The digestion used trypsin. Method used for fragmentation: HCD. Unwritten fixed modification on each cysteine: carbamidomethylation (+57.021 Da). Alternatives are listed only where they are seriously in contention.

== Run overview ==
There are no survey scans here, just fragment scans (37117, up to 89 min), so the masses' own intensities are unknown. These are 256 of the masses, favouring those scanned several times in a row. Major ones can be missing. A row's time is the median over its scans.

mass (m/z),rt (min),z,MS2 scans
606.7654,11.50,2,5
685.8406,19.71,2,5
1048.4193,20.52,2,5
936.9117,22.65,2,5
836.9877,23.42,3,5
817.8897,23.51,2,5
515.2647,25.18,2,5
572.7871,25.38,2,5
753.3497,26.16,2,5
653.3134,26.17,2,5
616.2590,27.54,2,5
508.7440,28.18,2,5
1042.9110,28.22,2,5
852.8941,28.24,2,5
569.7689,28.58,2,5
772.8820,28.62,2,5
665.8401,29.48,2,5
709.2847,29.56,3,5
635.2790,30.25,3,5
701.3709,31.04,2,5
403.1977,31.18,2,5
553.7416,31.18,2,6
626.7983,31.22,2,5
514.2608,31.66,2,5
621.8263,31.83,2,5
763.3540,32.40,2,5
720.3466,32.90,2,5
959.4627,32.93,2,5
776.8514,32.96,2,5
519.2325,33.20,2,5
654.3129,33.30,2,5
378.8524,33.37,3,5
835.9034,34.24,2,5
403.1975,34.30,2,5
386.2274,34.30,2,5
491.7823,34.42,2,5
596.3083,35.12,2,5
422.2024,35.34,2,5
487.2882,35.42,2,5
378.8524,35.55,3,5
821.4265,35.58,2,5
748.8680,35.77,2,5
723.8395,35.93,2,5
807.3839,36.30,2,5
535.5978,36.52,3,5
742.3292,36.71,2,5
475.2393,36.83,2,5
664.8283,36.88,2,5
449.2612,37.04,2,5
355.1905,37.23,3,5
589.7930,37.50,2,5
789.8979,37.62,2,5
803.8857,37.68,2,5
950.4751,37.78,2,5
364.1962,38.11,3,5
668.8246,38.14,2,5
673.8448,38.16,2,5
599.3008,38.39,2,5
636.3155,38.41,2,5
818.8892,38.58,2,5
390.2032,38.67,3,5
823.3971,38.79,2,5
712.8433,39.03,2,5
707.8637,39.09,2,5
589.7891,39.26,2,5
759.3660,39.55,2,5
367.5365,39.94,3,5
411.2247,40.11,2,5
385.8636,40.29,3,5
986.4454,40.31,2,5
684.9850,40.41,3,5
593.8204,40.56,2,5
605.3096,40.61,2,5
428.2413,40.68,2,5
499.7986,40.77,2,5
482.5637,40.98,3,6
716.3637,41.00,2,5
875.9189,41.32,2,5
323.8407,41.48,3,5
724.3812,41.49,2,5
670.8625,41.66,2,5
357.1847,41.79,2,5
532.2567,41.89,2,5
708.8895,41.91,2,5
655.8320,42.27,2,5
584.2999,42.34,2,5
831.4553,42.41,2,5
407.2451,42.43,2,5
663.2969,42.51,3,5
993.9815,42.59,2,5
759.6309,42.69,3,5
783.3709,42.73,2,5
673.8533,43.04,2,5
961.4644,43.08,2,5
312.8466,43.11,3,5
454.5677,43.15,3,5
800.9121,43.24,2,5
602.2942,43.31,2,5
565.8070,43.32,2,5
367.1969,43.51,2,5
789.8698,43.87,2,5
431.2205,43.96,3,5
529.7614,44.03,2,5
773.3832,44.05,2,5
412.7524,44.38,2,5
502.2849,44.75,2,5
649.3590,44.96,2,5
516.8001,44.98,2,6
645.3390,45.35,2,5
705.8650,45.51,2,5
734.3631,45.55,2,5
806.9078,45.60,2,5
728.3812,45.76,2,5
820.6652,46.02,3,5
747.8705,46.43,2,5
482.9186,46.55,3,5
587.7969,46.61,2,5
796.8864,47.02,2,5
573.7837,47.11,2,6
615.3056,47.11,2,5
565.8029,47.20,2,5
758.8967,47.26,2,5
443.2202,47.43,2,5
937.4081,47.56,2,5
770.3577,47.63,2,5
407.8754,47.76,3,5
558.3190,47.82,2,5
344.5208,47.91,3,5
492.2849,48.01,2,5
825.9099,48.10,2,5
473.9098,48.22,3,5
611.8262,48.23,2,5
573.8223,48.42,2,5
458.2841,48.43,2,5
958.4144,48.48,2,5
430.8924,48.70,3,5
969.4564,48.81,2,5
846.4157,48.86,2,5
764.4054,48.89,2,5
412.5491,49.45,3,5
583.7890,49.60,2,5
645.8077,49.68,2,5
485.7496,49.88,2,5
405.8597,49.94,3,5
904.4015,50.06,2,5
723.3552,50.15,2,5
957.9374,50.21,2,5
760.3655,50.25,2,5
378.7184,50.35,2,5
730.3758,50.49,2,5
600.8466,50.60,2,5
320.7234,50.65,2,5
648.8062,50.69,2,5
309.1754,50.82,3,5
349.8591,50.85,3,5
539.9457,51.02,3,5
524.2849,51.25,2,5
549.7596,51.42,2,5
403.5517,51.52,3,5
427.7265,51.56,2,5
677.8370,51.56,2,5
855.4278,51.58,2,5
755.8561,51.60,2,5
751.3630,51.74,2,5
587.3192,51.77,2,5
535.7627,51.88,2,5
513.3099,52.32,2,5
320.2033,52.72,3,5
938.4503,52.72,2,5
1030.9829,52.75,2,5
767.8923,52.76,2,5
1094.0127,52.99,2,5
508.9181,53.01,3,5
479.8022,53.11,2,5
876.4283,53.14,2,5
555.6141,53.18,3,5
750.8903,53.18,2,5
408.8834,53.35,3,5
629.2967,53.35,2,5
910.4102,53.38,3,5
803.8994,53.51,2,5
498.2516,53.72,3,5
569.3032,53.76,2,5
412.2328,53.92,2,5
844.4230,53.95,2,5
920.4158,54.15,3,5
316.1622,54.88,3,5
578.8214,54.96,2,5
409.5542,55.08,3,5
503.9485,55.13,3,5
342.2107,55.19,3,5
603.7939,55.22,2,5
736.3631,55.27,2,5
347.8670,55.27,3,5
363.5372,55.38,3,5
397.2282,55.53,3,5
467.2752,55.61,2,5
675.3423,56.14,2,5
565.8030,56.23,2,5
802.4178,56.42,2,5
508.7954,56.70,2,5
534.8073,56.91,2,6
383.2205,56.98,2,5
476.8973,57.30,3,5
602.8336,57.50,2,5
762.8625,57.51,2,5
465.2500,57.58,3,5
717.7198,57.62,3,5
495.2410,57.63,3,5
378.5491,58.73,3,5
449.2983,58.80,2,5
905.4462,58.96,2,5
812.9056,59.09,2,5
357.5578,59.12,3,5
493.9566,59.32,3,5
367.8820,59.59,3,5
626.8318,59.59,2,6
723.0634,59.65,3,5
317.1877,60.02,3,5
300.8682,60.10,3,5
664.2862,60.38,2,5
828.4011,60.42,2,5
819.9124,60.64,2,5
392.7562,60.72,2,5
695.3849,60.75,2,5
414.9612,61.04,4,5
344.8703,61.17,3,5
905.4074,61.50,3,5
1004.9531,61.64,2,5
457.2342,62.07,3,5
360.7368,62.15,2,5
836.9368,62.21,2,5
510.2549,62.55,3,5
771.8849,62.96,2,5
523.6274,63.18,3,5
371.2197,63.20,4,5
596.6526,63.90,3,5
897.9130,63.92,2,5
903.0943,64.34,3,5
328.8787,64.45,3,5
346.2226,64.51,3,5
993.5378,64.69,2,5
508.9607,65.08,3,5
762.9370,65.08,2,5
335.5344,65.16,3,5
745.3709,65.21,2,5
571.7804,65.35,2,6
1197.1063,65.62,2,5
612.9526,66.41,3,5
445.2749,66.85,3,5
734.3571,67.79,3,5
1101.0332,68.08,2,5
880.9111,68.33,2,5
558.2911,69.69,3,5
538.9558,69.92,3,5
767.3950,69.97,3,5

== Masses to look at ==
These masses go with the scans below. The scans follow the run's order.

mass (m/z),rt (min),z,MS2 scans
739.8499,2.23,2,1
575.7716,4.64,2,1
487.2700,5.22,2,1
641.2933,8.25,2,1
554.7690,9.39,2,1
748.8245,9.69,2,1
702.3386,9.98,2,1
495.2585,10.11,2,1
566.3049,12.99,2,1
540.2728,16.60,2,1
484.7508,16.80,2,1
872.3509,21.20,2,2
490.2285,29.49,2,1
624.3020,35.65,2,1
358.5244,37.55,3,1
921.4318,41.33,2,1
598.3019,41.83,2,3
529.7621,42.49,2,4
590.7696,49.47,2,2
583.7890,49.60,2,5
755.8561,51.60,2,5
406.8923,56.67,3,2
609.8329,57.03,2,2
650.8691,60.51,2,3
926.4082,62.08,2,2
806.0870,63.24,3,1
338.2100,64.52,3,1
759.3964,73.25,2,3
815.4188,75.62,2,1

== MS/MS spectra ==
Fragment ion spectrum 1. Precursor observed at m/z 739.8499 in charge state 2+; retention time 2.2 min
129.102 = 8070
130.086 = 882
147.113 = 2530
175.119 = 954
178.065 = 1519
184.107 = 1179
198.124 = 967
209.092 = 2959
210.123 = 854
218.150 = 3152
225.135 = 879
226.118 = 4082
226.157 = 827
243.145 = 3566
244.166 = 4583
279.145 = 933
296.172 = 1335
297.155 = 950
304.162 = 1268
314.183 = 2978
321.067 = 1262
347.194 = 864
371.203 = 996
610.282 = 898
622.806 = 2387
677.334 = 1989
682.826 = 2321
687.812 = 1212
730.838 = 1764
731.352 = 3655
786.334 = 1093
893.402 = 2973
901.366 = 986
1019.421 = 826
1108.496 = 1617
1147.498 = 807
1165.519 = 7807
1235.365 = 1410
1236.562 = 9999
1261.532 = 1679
Rank 1: NKAGSQSEGCLEAK (firm, 99%)
Assignments: y1-H2O (129.102), y1-NH3 (130.086), y1 (147.113), y2 (218.150), b2-H2O (225.135), b2-NH3 (226.118), b2 (243.145), b3-H2O (296.172), b3-NH3 (297.155), b3 (314.183), y3 (347.194), b4 (371.203), y6 (677.334), y13^2 (682.826), precursor-H2O^2 (730.838), y8 (893.402), b10 (1019.421), y10 (1108.496), y11-H2O (1147.498), y11 (1165.519), y12 (1236.562), b12 (1261.532)

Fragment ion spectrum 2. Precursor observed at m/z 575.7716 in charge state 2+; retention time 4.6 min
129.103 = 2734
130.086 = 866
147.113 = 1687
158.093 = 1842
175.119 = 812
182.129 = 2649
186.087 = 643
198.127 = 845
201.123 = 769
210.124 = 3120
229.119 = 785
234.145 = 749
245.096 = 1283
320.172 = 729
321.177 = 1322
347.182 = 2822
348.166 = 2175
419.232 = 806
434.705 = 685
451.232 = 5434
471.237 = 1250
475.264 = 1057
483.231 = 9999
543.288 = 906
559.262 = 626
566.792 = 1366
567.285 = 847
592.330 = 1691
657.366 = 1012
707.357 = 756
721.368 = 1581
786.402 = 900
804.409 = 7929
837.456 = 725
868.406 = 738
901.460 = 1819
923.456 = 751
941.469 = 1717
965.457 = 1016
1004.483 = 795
Rank 1: NAPM[+15.9949]M[+15.9949]VAQTR (firm, 99%)
Assignments: a2 (158.093), y1 (175.119), b2 (186.087), y7^2 (434.705), y8-CH4SO^2 (451.232), y4 (475.264), y8^2 (483.231), y6-CH4SO (657.366), y6 (721.368), y7-CH4SO (804.409), y7 (868.406), y8-CH4SO (901.460), y8 (965.457)

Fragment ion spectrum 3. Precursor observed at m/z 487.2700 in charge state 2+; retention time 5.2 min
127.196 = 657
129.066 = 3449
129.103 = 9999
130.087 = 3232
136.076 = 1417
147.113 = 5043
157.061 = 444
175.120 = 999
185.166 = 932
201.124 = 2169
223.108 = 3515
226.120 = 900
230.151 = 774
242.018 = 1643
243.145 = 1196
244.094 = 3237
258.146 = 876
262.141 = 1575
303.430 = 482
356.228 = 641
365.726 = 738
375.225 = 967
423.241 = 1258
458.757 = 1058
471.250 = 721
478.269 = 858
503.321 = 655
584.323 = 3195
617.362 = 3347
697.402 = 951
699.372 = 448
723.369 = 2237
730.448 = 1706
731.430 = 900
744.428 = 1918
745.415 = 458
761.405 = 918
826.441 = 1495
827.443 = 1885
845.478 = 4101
Rank 1: GADINKIDK (firm, 99%)
Assignments: b2 (129.066), y1-H2O (129.103), y1-NH3 (130.087), y1 (147.113), internal-NK (243.145), b3 (244.094), y2 (262.141), internal-INK (356.228), y6^2 (365.726), y3 (375.225), y7^2 (423.241), y8^2 (458.757), precursor-H2O^2 (478.269), y4 (503.321), y5 (617.362), y6 (730.448), y7 (845.478)

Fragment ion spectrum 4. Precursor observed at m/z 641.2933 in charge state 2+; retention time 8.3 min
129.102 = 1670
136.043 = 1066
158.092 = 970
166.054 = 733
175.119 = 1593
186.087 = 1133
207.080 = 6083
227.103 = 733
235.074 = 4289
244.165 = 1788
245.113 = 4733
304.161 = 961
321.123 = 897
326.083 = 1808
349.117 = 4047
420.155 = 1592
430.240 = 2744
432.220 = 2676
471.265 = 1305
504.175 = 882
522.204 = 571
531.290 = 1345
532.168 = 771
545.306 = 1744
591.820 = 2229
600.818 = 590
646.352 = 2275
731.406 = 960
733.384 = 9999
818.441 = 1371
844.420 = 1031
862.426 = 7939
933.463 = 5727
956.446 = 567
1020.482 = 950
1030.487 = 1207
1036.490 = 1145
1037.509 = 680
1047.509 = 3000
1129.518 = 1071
Rank 1: SSSSDSSLTPGTR (good, 90%)
Assignments: y1-NH3 (158.092), y1 (175.119), y4 (430.240), y5 (531.290), y7 (731.406), y8 (818.441), y9 (933.463)

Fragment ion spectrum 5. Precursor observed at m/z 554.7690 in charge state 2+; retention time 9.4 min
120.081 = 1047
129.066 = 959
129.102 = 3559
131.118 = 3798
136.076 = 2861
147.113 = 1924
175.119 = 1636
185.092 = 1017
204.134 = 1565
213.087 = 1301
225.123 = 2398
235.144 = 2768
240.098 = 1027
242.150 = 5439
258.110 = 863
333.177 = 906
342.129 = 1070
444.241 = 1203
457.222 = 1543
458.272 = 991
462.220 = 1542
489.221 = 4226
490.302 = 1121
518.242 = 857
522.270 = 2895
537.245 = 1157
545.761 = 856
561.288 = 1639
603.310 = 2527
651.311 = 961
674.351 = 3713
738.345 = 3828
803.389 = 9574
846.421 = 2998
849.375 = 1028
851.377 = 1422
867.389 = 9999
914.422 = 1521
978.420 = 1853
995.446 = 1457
Rank 1: IQESESLM[+15.9949]R (firm, 99%)
Assignments: y1 (175.119), b2-NH3 (225.123), b2 (242.150), y4-CH4SO (458.272), y8-H2O^2 (489.221), y4 (522.270), precursor-H2O^2 (545.761), y5 (651.311), y6-CH4SO (674.351), y6 (738.345), y7-CH4SO (803.389), y7-H2O (849.375), y7 (867.389), y8-NH3 (978.420), y8 (995.446)

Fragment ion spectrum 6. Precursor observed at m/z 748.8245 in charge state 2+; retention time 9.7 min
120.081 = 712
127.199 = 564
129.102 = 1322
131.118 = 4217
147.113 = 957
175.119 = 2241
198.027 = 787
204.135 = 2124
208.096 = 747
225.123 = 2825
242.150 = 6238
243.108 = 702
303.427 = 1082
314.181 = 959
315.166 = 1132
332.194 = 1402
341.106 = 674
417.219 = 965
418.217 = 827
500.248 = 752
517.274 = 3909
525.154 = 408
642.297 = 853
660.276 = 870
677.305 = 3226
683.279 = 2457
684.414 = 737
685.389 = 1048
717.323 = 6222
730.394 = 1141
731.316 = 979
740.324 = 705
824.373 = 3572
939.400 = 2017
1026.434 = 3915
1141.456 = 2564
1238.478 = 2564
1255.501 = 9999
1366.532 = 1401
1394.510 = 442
Rank 1: LQNDSDFCGQQGK (firm, 99%)
Assignments: imm. F (120.081), y1-H2O (129.102), y1 (147.113), y2 (204.135), b2-NH3 (225.123), b2 (242.150), internal-QN (243.108), y3-H2O (314.181), y3-NH3 (315.166), y3 (332.194), y5-NH3 (500.248), y5 (517.274), y6-NH3 (660.276), y6 (677.305), y12-H2O^2 (683.279), y7 (824.373), y8 (939.400), y9 (1026.434), y10 (1141.456), y11-NH3 (1238.478), y11 (1255.501), y12-NH3 (1366.532)

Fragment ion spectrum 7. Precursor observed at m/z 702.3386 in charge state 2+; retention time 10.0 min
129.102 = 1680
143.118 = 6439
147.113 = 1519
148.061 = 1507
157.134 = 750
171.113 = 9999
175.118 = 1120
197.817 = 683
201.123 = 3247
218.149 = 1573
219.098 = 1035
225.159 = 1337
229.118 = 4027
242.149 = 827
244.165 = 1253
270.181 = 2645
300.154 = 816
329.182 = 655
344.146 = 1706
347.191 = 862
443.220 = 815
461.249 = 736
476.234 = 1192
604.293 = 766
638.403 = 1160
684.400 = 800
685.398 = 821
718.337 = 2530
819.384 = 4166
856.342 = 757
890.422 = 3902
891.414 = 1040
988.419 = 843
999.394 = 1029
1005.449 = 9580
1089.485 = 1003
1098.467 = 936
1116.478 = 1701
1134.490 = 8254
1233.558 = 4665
Rank 1: AVVEDATNQEEAK (firm, 99%)
Assignments: y1-H2O (129.102), a2 (143.118), y1 (147.113), b2 (171.113), y2-NH3 (201.123), y2 (218.149), internal-VE (229.118), b3 (270.181), y3-H2O (329.182), internal-VED (344.146), y3 (347.191), y4 (476.234), y5 (604.293), y6 (718.337), y7 (819.384), y8 (890.422), y9-NH3 (988.419), y9 (1005.449), y10-H2O (1116.478), y10 (1134.490), y11 (1233.558)

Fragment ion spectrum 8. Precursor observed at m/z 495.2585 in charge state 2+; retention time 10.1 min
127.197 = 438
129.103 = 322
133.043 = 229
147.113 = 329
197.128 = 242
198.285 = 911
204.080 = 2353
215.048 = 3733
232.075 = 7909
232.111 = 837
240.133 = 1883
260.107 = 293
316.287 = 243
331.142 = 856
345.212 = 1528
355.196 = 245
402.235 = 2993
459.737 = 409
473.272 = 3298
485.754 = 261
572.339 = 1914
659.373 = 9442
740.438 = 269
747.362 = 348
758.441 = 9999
Rank 1: ACVSVAGPTK (firm, 99%)
Assignments: y1-H2O (129.103), imm. C(cam) (133.043), y1 (147.113), a2 (204.080), b2 (232.075), internal-CV-CO (232.111), internal-CV (260.107), b3 (331.142), y3 (345.212), y4 (402.235), y9^2 (459.737), y5 (473.272), y6 (572.339), y7 (659.373), y8 (758.441)

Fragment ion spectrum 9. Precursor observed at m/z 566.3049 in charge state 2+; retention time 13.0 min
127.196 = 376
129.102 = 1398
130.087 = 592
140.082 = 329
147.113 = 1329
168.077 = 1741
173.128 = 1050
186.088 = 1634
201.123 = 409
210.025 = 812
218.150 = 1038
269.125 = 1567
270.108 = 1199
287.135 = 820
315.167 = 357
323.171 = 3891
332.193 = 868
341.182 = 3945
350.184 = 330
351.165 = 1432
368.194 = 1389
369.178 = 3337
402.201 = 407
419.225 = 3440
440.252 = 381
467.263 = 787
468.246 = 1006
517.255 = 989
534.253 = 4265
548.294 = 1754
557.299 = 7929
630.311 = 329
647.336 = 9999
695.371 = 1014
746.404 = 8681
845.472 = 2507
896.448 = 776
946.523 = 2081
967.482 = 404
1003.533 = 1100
Rank 1: QGTVVLDSNAK (firm, 99%)
Assignments: y1-H2O (129.102), y1-NH3 (130.087), y1 (147.113), b2-H2O (168.077), b2 (186.088), y2-NH3 (201.123), y2 (218.150), b3-H2O (269.125), b3-NH3 (270.108), b3 (287.135), y3-NH3 (315.167), y3 (332.193), b4-H2O (368.194), b4-NH3 (369.178), y4-NH3 (402.201), y4 (419.225), b5-H2O (467.263), b5-NH3 (468.246), y5 (534.253), precursor-H2O^2 (557.299), y6-NH3 (630.311), y6 (647.336), b7-H2O (695.371), y7 (746.404), y8 (845.472), b9-H2O (896.448), y9 (946.523), b10-H2O (967.482)

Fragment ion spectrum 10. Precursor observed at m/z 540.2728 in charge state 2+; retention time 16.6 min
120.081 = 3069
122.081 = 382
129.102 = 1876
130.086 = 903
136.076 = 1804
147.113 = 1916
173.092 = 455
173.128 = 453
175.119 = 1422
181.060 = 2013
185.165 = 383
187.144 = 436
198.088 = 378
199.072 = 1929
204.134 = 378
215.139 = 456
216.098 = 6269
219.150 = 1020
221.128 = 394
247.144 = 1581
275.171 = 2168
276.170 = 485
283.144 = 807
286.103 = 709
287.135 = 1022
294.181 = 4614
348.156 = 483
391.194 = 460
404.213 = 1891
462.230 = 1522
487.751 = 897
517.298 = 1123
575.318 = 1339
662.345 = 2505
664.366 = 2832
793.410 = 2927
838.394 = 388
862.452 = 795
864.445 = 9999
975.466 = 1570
Rank 1: SQAEFIEGAK (firm, 99%)
Assignments: imm. F (120.081), y1-H2O (129.102), y1-NH3 (130.086), y1 (147.113), b2-H2O (198.088), b2-NH3 (199.072), b2 (216.098), y3 (275.171), b3 (287.135), internal-AEF (348.156), y4 (404.213), y9-H2O^2 (487.751), y5 (517.298), y6 (664.366), y7 (793.410), y8 (864.445)

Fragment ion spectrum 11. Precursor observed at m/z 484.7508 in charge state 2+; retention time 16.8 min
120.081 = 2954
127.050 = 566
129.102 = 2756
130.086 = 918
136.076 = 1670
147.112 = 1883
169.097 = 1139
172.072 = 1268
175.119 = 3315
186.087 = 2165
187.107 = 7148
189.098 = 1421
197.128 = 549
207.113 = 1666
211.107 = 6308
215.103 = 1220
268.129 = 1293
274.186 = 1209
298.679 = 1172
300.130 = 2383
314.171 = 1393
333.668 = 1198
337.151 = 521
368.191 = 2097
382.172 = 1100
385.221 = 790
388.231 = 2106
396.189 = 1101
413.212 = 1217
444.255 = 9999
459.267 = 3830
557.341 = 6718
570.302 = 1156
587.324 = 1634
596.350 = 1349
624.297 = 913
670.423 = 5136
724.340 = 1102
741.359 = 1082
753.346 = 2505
Rank 1: LN[-17.0265]GNQANVR (tentative, 50%); alternatively LNGN[-17.0265]QANVR (speculative, 20%)
The fragments leave the site open.
Assignments (first sequence): y1 (175.119), b2 (211.107), b3 (268.129), y2 (274.186), internal-GNQ (300.130), b4 (382.172), y3 (388.231), internal-QANV (413.212), y4 (459.267), y5-NH3 (570.302), y5 (587.324), y7-NH3 (741.359)

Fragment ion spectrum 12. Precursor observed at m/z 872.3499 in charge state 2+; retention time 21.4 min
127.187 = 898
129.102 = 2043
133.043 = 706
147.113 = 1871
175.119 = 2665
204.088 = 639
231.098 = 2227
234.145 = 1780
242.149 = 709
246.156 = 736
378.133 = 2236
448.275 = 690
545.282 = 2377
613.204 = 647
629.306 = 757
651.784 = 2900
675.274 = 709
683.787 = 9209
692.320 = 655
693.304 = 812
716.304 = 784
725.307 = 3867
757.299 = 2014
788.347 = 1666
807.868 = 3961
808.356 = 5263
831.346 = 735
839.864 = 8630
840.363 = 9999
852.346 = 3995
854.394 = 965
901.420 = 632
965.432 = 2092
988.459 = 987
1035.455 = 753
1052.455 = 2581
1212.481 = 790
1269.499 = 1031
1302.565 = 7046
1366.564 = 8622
Rank 1: TEM[+15.9949]PGCSLCM[+15.9949]GNQAR (firm, 99%)
Assignments: imm. C(cam) (133.043), y1 (175.119), b2 (231.098), y2 (246.156), b3 (378.133), y5 (545.282), y12-CH4SO^2 (651.784), y12-NH3^2 (675.274), y12^2 (683.787), y6 (692.320), y13-CH4SO^2 (725.307), y13^2 (757.299), y7-CH4SO (788.347), y7 (852.346), y8 (965.432), y9-CH4SO (988.459), y9 (1052.455), y10 (1212.481), y11 (1269.499), y12-CH4SO (1302.565), y12 (1366.564)

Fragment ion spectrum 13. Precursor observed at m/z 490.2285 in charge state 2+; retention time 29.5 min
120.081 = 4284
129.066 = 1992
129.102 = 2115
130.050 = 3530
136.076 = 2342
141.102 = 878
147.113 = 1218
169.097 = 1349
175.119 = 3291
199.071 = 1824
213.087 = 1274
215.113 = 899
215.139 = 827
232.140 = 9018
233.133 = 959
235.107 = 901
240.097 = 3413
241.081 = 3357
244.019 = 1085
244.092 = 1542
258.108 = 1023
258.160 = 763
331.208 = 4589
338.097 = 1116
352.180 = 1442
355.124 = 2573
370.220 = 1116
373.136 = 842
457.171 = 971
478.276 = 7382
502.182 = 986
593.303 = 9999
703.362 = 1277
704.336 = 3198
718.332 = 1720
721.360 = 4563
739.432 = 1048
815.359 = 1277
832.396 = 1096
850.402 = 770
Rank 1: [+42.0106]-SEQDFVGR (firm, 99%)
Assignments: imm. F (120.081), b1 (130.050), y1 (175.119), y2-NH3 (215.113), y2 (232.140), internal-EQ-H2O (240.097), b2-H2O (241.081), internal-QD (244.092), internal-EQ (258.108), y3 (331.208), y6-H2O^2 (352.180), internal-EQD-H2O (355.124), internal-EQD (373.136), y4 (478.276), b4 (502.182), y5 (593.303), y6-NH3 (704.336), y6 (721.360), y7-H2O (832.396), y7 (850.402)

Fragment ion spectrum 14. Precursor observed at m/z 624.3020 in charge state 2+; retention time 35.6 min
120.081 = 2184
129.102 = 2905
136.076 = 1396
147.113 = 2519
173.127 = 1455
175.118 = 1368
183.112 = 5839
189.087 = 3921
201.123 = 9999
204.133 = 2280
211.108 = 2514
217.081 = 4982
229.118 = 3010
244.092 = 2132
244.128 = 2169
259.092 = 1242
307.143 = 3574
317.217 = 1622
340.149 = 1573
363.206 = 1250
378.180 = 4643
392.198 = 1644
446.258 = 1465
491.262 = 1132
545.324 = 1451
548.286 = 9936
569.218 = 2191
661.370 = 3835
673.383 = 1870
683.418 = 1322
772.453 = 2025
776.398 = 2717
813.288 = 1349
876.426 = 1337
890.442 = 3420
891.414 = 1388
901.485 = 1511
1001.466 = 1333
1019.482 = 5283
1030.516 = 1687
Rank 1: EVENDIGLACK (firm, 99%)
Assignments: y1-H2O (129.102), y1 (147.113), a2 (201.123), b2-H2O (211.108), b2 (229.118), internal-EN (244.092), y2 (307.143), b3-H2O (340.149), y3 (378.180), y4 (491.262), y5 (548.286), b5-H2O (569.218), y6 (661.370), y7 (776.398), y8 (890.442), y9-H2O (1001.466), y9 (1019.482)
Further peaks fit a co-eluting peptide: SEEEVQVEIGK, charge 2, m/z 623.81; its peaks: y2 (204.133), b2 (217.081), y3 (317.217), y4 (446.258), y6 (673.383), y7 (772.453)

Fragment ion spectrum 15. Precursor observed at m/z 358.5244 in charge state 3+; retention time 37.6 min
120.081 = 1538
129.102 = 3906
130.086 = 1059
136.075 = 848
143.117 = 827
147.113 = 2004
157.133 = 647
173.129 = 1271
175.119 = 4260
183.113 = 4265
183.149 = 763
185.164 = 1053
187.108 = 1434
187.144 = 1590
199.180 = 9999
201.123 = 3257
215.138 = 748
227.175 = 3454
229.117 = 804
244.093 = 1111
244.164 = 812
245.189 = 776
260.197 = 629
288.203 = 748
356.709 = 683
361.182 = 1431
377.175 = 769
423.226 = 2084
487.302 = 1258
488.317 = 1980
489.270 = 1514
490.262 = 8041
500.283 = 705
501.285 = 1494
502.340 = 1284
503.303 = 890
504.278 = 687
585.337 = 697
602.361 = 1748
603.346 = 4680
Rank 1: DLNENVTIR (good, 85%)
Assignments: y1 (175.119), a2 (201.123), b2 (229.117), y2 (288.203), y7^2 (423.226), y4 (488.317), y5-NH3 (585.337), y5 (602.361)

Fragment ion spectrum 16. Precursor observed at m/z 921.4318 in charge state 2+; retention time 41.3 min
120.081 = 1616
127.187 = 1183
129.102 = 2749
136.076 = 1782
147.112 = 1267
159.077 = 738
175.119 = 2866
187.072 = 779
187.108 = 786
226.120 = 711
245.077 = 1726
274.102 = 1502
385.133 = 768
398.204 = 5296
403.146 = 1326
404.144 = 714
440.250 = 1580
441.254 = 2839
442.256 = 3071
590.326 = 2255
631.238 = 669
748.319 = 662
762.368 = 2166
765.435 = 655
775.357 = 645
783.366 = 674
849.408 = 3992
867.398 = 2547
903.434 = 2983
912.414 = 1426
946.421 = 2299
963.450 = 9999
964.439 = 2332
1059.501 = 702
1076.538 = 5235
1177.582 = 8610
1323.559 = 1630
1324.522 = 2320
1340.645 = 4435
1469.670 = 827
Rank 1: VSADEYTINSGDNSLTR (firm, 99%)
Assignments: imm. Y (136.076), internal-SA (159.077), y1 (175.119), internal-AD (187.072), b2 (187.108), internal-DE (245.077), internal-SAD (274.102), internal-SADE (403.146), y5 (590.326), b7-H2O (748.319), y7 (762.368), y8 (849.408), y9-NH3 (946.421), y9 (963.450), y10-NH3 (1059.501), y10 (1076.538), y11 (1177.582), y12 (1340.645)

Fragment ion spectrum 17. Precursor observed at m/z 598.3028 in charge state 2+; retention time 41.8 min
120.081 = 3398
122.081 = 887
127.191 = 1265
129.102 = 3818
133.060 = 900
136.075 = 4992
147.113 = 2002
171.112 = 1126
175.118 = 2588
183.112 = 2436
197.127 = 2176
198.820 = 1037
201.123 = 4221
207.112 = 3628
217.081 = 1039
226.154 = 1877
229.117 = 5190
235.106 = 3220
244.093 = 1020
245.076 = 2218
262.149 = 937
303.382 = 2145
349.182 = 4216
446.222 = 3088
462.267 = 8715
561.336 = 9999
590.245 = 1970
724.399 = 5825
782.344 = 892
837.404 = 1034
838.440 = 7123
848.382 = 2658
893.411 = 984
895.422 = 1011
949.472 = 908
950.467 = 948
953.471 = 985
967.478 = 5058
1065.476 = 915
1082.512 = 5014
Rank 1: LDENYVLSSR (firm, 99%)
Assignments: imm. Y (136.075), y1 (175.118), a2 (201.123), internal-DE-CO (217.081), b2 (229.117), internal-EN (244.093), internal-DE (245.076), y2 (262.149), y3 (349.182), y4 (462.267), y5 (561.336), y6 (724.399), y7 (838.440), y8-H2O (949.472), y8-NH3 (950.467), y8 (967.478), y9-NH3 (1065.476), y9 (1082.512)

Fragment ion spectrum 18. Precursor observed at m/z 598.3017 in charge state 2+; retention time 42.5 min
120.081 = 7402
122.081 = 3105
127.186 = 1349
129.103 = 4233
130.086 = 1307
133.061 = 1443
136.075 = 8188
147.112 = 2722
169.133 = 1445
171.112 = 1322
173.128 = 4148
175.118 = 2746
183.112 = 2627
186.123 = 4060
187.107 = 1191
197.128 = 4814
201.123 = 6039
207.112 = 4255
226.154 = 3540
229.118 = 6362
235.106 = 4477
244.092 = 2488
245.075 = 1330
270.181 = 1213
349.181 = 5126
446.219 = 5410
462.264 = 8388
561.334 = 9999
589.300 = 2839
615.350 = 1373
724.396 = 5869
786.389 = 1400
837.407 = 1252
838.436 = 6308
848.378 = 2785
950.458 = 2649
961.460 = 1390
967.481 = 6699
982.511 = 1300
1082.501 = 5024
The same precursor as scan 17. Recurring here: that scan's y1, y3, y4, y5, y6, y7, y8 and y9.
Rank 1: LDENYVLSSR (firm, 99%)
Assignments: imm. Y (136.075), y1 (175.118), a2 (201.123), b2 (229.118), internal-EN (244.092), internal-DE (245.075), y3 (349.181), y4 (462.264), y5 (561.334), y6 (724.396), y7 (838.436), y8-NH3 (950.458), y8 (967.481), y9 (1082.501)

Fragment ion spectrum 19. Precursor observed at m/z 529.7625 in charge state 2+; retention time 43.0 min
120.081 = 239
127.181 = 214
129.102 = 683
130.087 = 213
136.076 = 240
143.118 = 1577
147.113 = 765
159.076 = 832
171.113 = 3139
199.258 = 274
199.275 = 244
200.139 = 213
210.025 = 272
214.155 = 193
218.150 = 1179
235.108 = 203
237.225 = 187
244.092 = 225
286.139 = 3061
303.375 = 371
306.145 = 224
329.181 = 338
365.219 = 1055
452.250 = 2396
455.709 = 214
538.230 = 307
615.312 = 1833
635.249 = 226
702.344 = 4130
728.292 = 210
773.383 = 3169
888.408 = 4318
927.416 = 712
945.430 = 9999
Rank 1: LGDASYSFAK (firm, 99%)
Assignments: imm. F (120.081), y1-H2O (129.102), y1-NH3 (130.087), imm. Y (136.076), a2 (143.118), y1 (147.113), internal-AS (159.076), b2 (171.113), y2-H2O (200.139), y2 (218.150), internal-SF (235.108), internal-GDA (244.092), b3 (286.139), internal-SFA (306.145), y3 (365.219), y4 (452.250), y5 (615.312), y6 (702.344), y7 (773.383), y8 (888.408), y9-H2O (927.416), y9 (945.430)

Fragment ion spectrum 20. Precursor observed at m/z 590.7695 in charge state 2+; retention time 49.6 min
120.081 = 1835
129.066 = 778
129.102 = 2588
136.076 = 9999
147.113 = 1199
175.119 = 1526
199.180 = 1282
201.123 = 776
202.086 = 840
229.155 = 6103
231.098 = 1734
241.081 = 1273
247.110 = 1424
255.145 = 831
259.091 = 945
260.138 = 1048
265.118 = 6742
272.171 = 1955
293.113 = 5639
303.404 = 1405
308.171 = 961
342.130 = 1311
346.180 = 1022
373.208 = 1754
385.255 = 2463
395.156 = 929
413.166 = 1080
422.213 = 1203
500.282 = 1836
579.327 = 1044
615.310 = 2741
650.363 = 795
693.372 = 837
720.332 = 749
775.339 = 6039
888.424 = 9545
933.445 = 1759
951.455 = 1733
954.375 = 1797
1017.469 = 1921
Rank 1: YELCDDLPR (firm, 99%)
Assignments: imm. Y (136.076), y1 (175.119), y2-NH3 (255.145), a2 (265.118), y2 (272.171), b2 (293.113), y3 (385.255), y4 (500.282), y5 (615.310), y6 (775.339), y7 (888.424), y8 (1017.469)

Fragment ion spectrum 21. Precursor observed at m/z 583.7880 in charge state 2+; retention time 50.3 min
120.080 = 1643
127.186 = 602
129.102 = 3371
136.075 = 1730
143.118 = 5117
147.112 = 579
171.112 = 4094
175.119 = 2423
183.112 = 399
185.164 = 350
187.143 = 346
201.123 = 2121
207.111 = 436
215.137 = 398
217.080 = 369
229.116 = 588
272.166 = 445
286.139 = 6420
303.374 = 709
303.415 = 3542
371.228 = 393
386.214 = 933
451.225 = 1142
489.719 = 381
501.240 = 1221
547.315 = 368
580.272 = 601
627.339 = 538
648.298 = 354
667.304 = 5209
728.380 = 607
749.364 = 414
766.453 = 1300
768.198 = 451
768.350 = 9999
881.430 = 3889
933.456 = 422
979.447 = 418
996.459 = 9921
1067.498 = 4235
Rank 1: VAN[+0.9840]LTSEFER (firm, 99%)
Assignments: imm. F (120.080), a2 (143.118), b2 (171.112), y1 (175.119), internal-LT-CO (187.143), internal-N[+0.9840]L-CO (201.123), internal-LT (215.137), internal-SE (217.080), internal-N[+0.9840]L (229.116), b3 (286.139), y3 (451.225), y4 (580.272), y5 (667.304), y6 (768.350), y7 (881.430), y8 (996.459), y9 (1067.498)

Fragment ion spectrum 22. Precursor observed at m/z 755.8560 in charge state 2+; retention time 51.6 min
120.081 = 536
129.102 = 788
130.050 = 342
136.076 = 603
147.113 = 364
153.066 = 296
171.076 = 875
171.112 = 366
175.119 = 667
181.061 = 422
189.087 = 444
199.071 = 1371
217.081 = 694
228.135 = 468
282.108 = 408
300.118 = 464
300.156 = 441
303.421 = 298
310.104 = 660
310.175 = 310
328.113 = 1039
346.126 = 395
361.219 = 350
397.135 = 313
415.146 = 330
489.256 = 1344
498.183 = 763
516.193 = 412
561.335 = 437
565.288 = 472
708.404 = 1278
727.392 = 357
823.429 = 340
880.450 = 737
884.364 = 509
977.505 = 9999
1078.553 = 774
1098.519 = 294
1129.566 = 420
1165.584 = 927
Rank 1: ESESTPGDFSLSVR (firm, 99%)
Assignments: imm. F (120.081), y1 (175.119), a2 (189.087), b2-H2O (199.071), b2 (217.081), b3-H2O (328.113), b3 (346.126), y3 (361.219), b4-H2O (415.146), y9^2 (489.256), b5-H2O (516.193), y5 (561.335), y6 (708.404), y7 (823.429), y8 (880.450), y9 (977.505), y10 (1078.553), y11 (1165.584)

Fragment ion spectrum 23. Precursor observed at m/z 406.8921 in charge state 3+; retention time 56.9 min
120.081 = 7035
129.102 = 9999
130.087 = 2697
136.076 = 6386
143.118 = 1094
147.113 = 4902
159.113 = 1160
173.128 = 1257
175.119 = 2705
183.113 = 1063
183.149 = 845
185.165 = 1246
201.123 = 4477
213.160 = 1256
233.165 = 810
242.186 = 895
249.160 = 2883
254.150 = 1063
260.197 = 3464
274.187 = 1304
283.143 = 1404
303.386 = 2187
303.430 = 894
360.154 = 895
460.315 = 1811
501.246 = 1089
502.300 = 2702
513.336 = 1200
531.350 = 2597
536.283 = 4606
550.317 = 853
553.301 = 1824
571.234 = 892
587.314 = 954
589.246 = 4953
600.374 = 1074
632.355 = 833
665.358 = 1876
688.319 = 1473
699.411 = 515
Rank 1: KEESDVATVLK (firm, 99%)
Assignments: y1-H2O (129.102), y1-NH3 (130.087), y1 (147.113), y2-H2O (242.186), y2 (260.197), y4 (460.315), y5-H2O (513.336), y5 (531.350), b5-H2O (571.234), b5 (589.246), b6 (688.319)

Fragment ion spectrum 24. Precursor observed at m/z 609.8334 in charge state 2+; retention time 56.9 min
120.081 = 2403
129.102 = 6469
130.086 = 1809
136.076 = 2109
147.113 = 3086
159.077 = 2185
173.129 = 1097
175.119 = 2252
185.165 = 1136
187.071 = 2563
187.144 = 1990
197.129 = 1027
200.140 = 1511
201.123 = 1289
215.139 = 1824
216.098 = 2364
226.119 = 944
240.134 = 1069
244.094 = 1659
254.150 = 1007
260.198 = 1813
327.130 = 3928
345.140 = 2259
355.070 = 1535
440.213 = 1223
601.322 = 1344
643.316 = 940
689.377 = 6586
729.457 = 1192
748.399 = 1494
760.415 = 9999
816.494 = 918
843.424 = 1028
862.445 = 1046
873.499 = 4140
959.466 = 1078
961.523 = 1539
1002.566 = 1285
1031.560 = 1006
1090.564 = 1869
Rank 1: KEESDVATVLK (good, 90%)
Assignments: y1-H2O (129.102), y1-NH3 (130.086), y1 (147.113), b2-H2O (240.134), y2 (260.198), precursor-NH3^2 (601.322), b9 (959.466), y9 (961.523), y10 (1090.564)

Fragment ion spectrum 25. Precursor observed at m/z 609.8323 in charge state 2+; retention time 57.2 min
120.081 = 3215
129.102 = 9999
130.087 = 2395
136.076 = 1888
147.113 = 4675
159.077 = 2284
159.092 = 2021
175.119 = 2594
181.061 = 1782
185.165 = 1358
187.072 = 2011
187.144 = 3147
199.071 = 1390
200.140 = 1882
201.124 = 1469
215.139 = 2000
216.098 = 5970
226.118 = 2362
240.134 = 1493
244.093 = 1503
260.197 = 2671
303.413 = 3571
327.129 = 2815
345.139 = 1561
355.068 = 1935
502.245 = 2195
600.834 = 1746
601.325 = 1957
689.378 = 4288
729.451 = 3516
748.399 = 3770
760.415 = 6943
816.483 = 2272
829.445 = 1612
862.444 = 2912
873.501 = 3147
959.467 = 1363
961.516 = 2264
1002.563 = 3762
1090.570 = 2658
The same precursor as scan 24 and at about the same time. The peaks in common include scan 24's b9, y1, y2, y9 and y10.
Rank 1: KEESDVATVLK (good, 90%)
Assignments: y1-H2O (129.102), y1-NH3 (130.087), y1 (147.113), b2-H2O (240.134), y2 (260.197), b9 (959.467), y9 (961.516), y10 (1090.570)

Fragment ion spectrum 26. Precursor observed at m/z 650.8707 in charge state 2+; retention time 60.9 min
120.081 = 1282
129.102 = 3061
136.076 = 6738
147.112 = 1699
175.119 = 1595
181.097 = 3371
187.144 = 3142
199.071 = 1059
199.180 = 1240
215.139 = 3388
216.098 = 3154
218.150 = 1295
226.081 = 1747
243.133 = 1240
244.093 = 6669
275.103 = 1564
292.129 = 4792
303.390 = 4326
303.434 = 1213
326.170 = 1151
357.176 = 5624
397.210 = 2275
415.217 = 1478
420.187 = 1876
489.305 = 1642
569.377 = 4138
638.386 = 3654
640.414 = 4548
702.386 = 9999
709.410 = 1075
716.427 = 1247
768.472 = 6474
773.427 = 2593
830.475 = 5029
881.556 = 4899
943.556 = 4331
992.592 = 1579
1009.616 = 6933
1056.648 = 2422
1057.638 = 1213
Rank 1: YQQLQAPLLAR (firm, 99%)
Assignments: imm. Y (136.076), y1 (175.119), b2-NH3 (275.103), b2 (292.129), b3 (420.187), y5 (569.377), y6 (640.414), y7 (768.472), y8 (881.556), y9-NH3 (992.592), y9 (1009.616)

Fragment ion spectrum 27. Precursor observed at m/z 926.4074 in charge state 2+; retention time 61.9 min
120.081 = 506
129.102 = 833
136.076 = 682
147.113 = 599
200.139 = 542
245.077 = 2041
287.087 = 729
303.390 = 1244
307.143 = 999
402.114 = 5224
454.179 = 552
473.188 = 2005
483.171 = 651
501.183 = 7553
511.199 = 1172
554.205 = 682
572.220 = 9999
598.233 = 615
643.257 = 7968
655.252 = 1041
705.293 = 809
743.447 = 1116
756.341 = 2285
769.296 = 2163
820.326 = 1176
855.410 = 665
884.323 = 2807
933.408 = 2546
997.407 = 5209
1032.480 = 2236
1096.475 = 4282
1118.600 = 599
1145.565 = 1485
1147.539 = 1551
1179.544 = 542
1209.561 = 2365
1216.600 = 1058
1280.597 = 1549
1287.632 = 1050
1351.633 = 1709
Rank 1: [+42.0106]-DDDVVAVIVDNGSGM[+15.9949]CK (tentative, 55%); alternatively [+42.0106]-DDDVVAIVVDNGSGM[+15.9949]CK (speculative, 20%)
These differ by one swap of neighbours.
Assignments (first sequence): y1-H2O (129.102), y1 (147.113), a2 (245.077), y2 (307.143), y3 (454.179), y4 (511.199), y5 (598.233), y6 (655.252), y7-CH4SO (705.293), b7 (756.341), y7 (769.296), y8-CH4SO (820.326), y8 (884.323), y10-CH4SO (1032.480), y10 (1096.475), b11-H2O (1179.544)

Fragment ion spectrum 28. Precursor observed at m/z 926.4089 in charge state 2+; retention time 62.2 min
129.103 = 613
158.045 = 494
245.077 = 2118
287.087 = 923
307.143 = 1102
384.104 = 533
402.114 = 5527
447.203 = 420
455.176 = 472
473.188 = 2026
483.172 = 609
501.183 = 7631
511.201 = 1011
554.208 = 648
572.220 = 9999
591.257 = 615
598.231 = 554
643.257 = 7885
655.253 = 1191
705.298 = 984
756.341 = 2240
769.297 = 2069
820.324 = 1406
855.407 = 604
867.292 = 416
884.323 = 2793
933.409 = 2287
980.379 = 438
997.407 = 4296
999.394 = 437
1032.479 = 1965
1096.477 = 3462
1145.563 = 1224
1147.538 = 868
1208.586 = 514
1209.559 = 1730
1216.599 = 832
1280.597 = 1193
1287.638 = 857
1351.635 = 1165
Rank 1: [+42.0106]-DDDVVAVIVDNGSGM[+15.9949]CK (tentative, 45%); alternatively [+42.0106]-DDDVVAIVVDNGSGM[+15.9949]CK (speculative, 25%)
These differ by one swap of neighbours.
Assignments (first sequence): y1-H2O (129.103), b1 (158.045), a2 (245.077), y2 (307.143), y4-CH4SO (447.203), y4 (511.201), y6-CH4SO (591.257), y5 (598.231), y6 (655.253), y7-CH4SO (705.298), b7 (756.341), y7 (769.297), y8-CH4SO (820.324), y8-NH3 (867.292), y8 (884.323), y10-CH4SO (1032.479), y10 (1096.477)

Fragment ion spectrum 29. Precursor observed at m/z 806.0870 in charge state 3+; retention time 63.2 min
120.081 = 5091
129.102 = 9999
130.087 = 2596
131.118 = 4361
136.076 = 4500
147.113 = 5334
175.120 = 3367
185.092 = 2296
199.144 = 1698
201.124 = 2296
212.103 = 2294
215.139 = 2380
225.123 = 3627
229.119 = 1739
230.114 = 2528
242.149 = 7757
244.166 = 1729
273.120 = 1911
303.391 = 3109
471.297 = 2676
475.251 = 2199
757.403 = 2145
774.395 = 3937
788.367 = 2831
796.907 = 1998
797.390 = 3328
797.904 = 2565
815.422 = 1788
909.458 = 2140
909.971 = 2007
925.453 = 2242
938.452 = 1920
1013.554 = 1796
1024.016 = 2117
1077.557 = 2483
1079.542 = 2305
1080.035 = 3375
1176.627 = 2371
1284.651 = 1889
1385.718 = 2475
Rank 1: LQQTQAQVDEVVDIM[+15.9949]KVNVDK (good, 90%)
Assignments: y1-H2O (129.102), y1-NH3 (130.087), y1 (147.113), b2-NH3 (225.123), b2 (242.149), y4 (475.251), y16^2 (909.458), y9-CH4SO (1013.554), y18^2 (1024.016), y9 (1077.557), y19-NH3^2 (1079.542), y19-NH3^2 13C (1080.035), y10 (1176.627)

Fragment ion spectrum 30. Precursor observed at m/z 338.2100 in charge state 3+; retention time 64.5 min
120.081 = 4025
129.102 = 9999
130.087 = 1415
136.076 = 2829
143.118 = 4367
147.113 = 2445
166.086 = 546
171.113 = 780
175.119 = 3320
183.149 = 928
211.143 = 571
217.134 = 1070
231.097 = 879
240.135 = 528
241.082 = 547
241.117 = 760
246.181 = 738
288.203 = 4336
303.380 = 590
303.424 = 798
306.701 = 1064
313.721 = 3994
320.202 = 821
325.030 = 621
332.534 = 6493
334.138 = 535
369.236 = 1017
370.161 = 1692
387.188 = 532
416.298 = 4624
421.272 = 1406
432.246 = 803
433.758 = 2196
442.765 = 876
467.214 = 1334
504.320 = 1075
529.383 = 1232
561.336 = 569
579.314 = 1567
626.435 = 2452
Rank 1: KEEPLKLR (firm, 99%)
Assignments: y1 (175.119), internal-PL-CO (183.149), internal-PL (211.143), b2-H2O (240.135), b2-NH3 (241.117), y2 (288.203), y5^2 (313.721), precursor-NH3^3 (332.534), y6-H2O^2 (369.236), b3-NH3 (370.161), b3 (387.188), y3 (416.298), y7-H2O^2 (433.758), y7^2 (442.765), b4-NH3 (467.214), y4 (529.383), b5-H2O (579.314), y5 (626.435)

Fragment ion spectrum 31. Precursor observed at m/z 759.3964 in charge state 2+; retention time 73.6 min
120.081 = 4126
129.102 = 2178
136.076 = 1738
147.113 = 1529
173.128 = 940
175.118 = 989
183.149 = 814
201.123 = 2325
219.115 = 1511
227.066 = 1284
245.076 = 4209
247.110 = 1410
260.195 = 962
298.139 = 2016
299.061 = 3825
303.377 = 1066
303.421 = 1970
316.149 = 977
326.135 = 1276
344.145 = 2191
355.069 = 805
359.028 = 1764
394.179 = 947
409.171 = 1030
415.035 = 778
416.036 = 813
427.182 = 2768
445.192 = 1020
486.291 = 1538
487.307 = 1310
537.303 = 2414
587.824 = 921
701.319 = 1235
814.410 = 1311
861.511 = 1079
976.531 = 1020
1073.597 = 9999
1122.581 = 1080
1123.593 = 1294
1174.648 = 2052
Rank 1: EDVTPN[+0.9840]NFLNILK (good, 90%)
Assignments: imm. F (120.081), y1-H2O (129.102), y1 (147.113), internal-VT-CO (173.128), internal-VT (201.123), b2-H2O (227.066), b2 (245.076), y2 (260.195), a3 (316.149), b3-H2O (326.135), b3 (344.145), b4-H2O (427.182), b4 (445.192), y9^2 (537.303), y10^2 (587.824), internal-PN[+0.9840]NFLN (701.319), y7 (861.511), y8 (976.531), y9 (1073.597), y10 (1174.648)

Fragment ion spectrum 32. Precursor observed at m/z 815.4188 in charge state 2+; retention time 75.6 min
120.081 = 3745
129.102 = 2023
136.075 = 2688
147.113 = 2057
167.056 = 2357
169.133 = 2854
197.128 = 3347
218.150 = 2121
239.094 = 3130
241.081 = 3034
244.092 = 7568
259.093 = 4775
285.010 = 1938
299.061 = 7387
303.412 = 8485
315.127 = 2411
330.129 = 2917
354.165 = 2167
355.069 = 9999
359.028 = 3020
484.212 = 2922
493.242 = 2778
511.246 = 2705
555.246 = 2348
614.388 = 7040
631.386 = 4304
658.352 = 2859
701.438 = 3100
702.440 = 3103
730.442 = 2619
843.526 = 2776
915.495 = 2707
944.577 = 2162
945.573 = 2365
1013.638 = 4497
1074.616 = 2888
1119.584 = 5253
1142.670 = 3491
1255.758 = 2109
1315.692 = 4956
Rank 1: DQAPVGFWDPLGLSK (good, 90%)
Assignments: imm. F (120.081), y1-H2O (129.102), y1 (147.113), b2 (244.092), b3 (315.127), b5-H2O (493.242), b5 (511.246), y6 (614.388), y12^2 (658.352), y8 (915.495), y10 (1119.584), y12 (1315.692)

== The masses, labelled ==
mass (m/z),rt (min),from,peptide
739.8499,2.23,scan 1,NKAGSQSEGCLEAK
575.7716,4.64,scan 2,NAPM[+15.9949]M[+15.9949]VAQTR
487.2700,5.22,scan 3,GADINKIDK
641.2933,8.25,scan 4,SSSSDSSLTPGTR
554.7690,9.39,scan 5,IQESESLM[+15.9949]R
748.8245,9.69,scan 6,LQNDSDFCGQQGK
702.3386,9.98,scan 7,AVVEDATNQEEAK
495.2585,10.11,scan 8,ACVSVAGPTK
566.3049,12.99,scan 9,QGTVVLDSNAK
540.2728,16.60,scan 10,SQAEFIEGAK
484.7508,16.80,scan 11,LN[-17.0265]GNQANVR (uncertain)
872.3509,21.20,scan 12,TEM[+15.9949]PGCSLCM[+15.9949]GNQAR
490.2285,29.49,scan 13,[+42.0106]-SEQDFVGR
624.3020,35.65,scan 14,EVENDIGLACK
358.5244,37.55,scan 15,DLNENVTIR
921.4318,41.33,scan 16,VSADEYTINSGDNSLTR
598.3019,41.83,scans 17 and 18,LDENYVLSSR
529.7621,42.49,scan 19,LGDASYSFAK
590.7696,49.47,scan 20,YELCDDLPR
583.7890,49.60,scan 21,VAN[+0.9840]LTSEFER
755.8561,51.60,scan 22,ESESTPGDFSLSVR
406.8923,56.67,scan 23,KEESDVATVLK
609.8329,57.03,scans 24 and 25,KEESDVATVLK
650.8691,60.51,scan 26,YQQLQAPLLAR
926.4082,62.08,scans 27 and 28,[+42.0106]-DDDVVAVIVDNGSGM[+15.9949]CK (uncertain)
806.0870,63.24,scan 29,LQQTQAQVDEVVDIM[+15.9949]KVNVDK
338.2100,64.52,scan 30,KEEPLKLR
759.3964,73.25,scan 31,EDVTPN[+0.9840]NFLNILK
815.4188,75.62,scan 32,DQAPVGFWDPLGLSK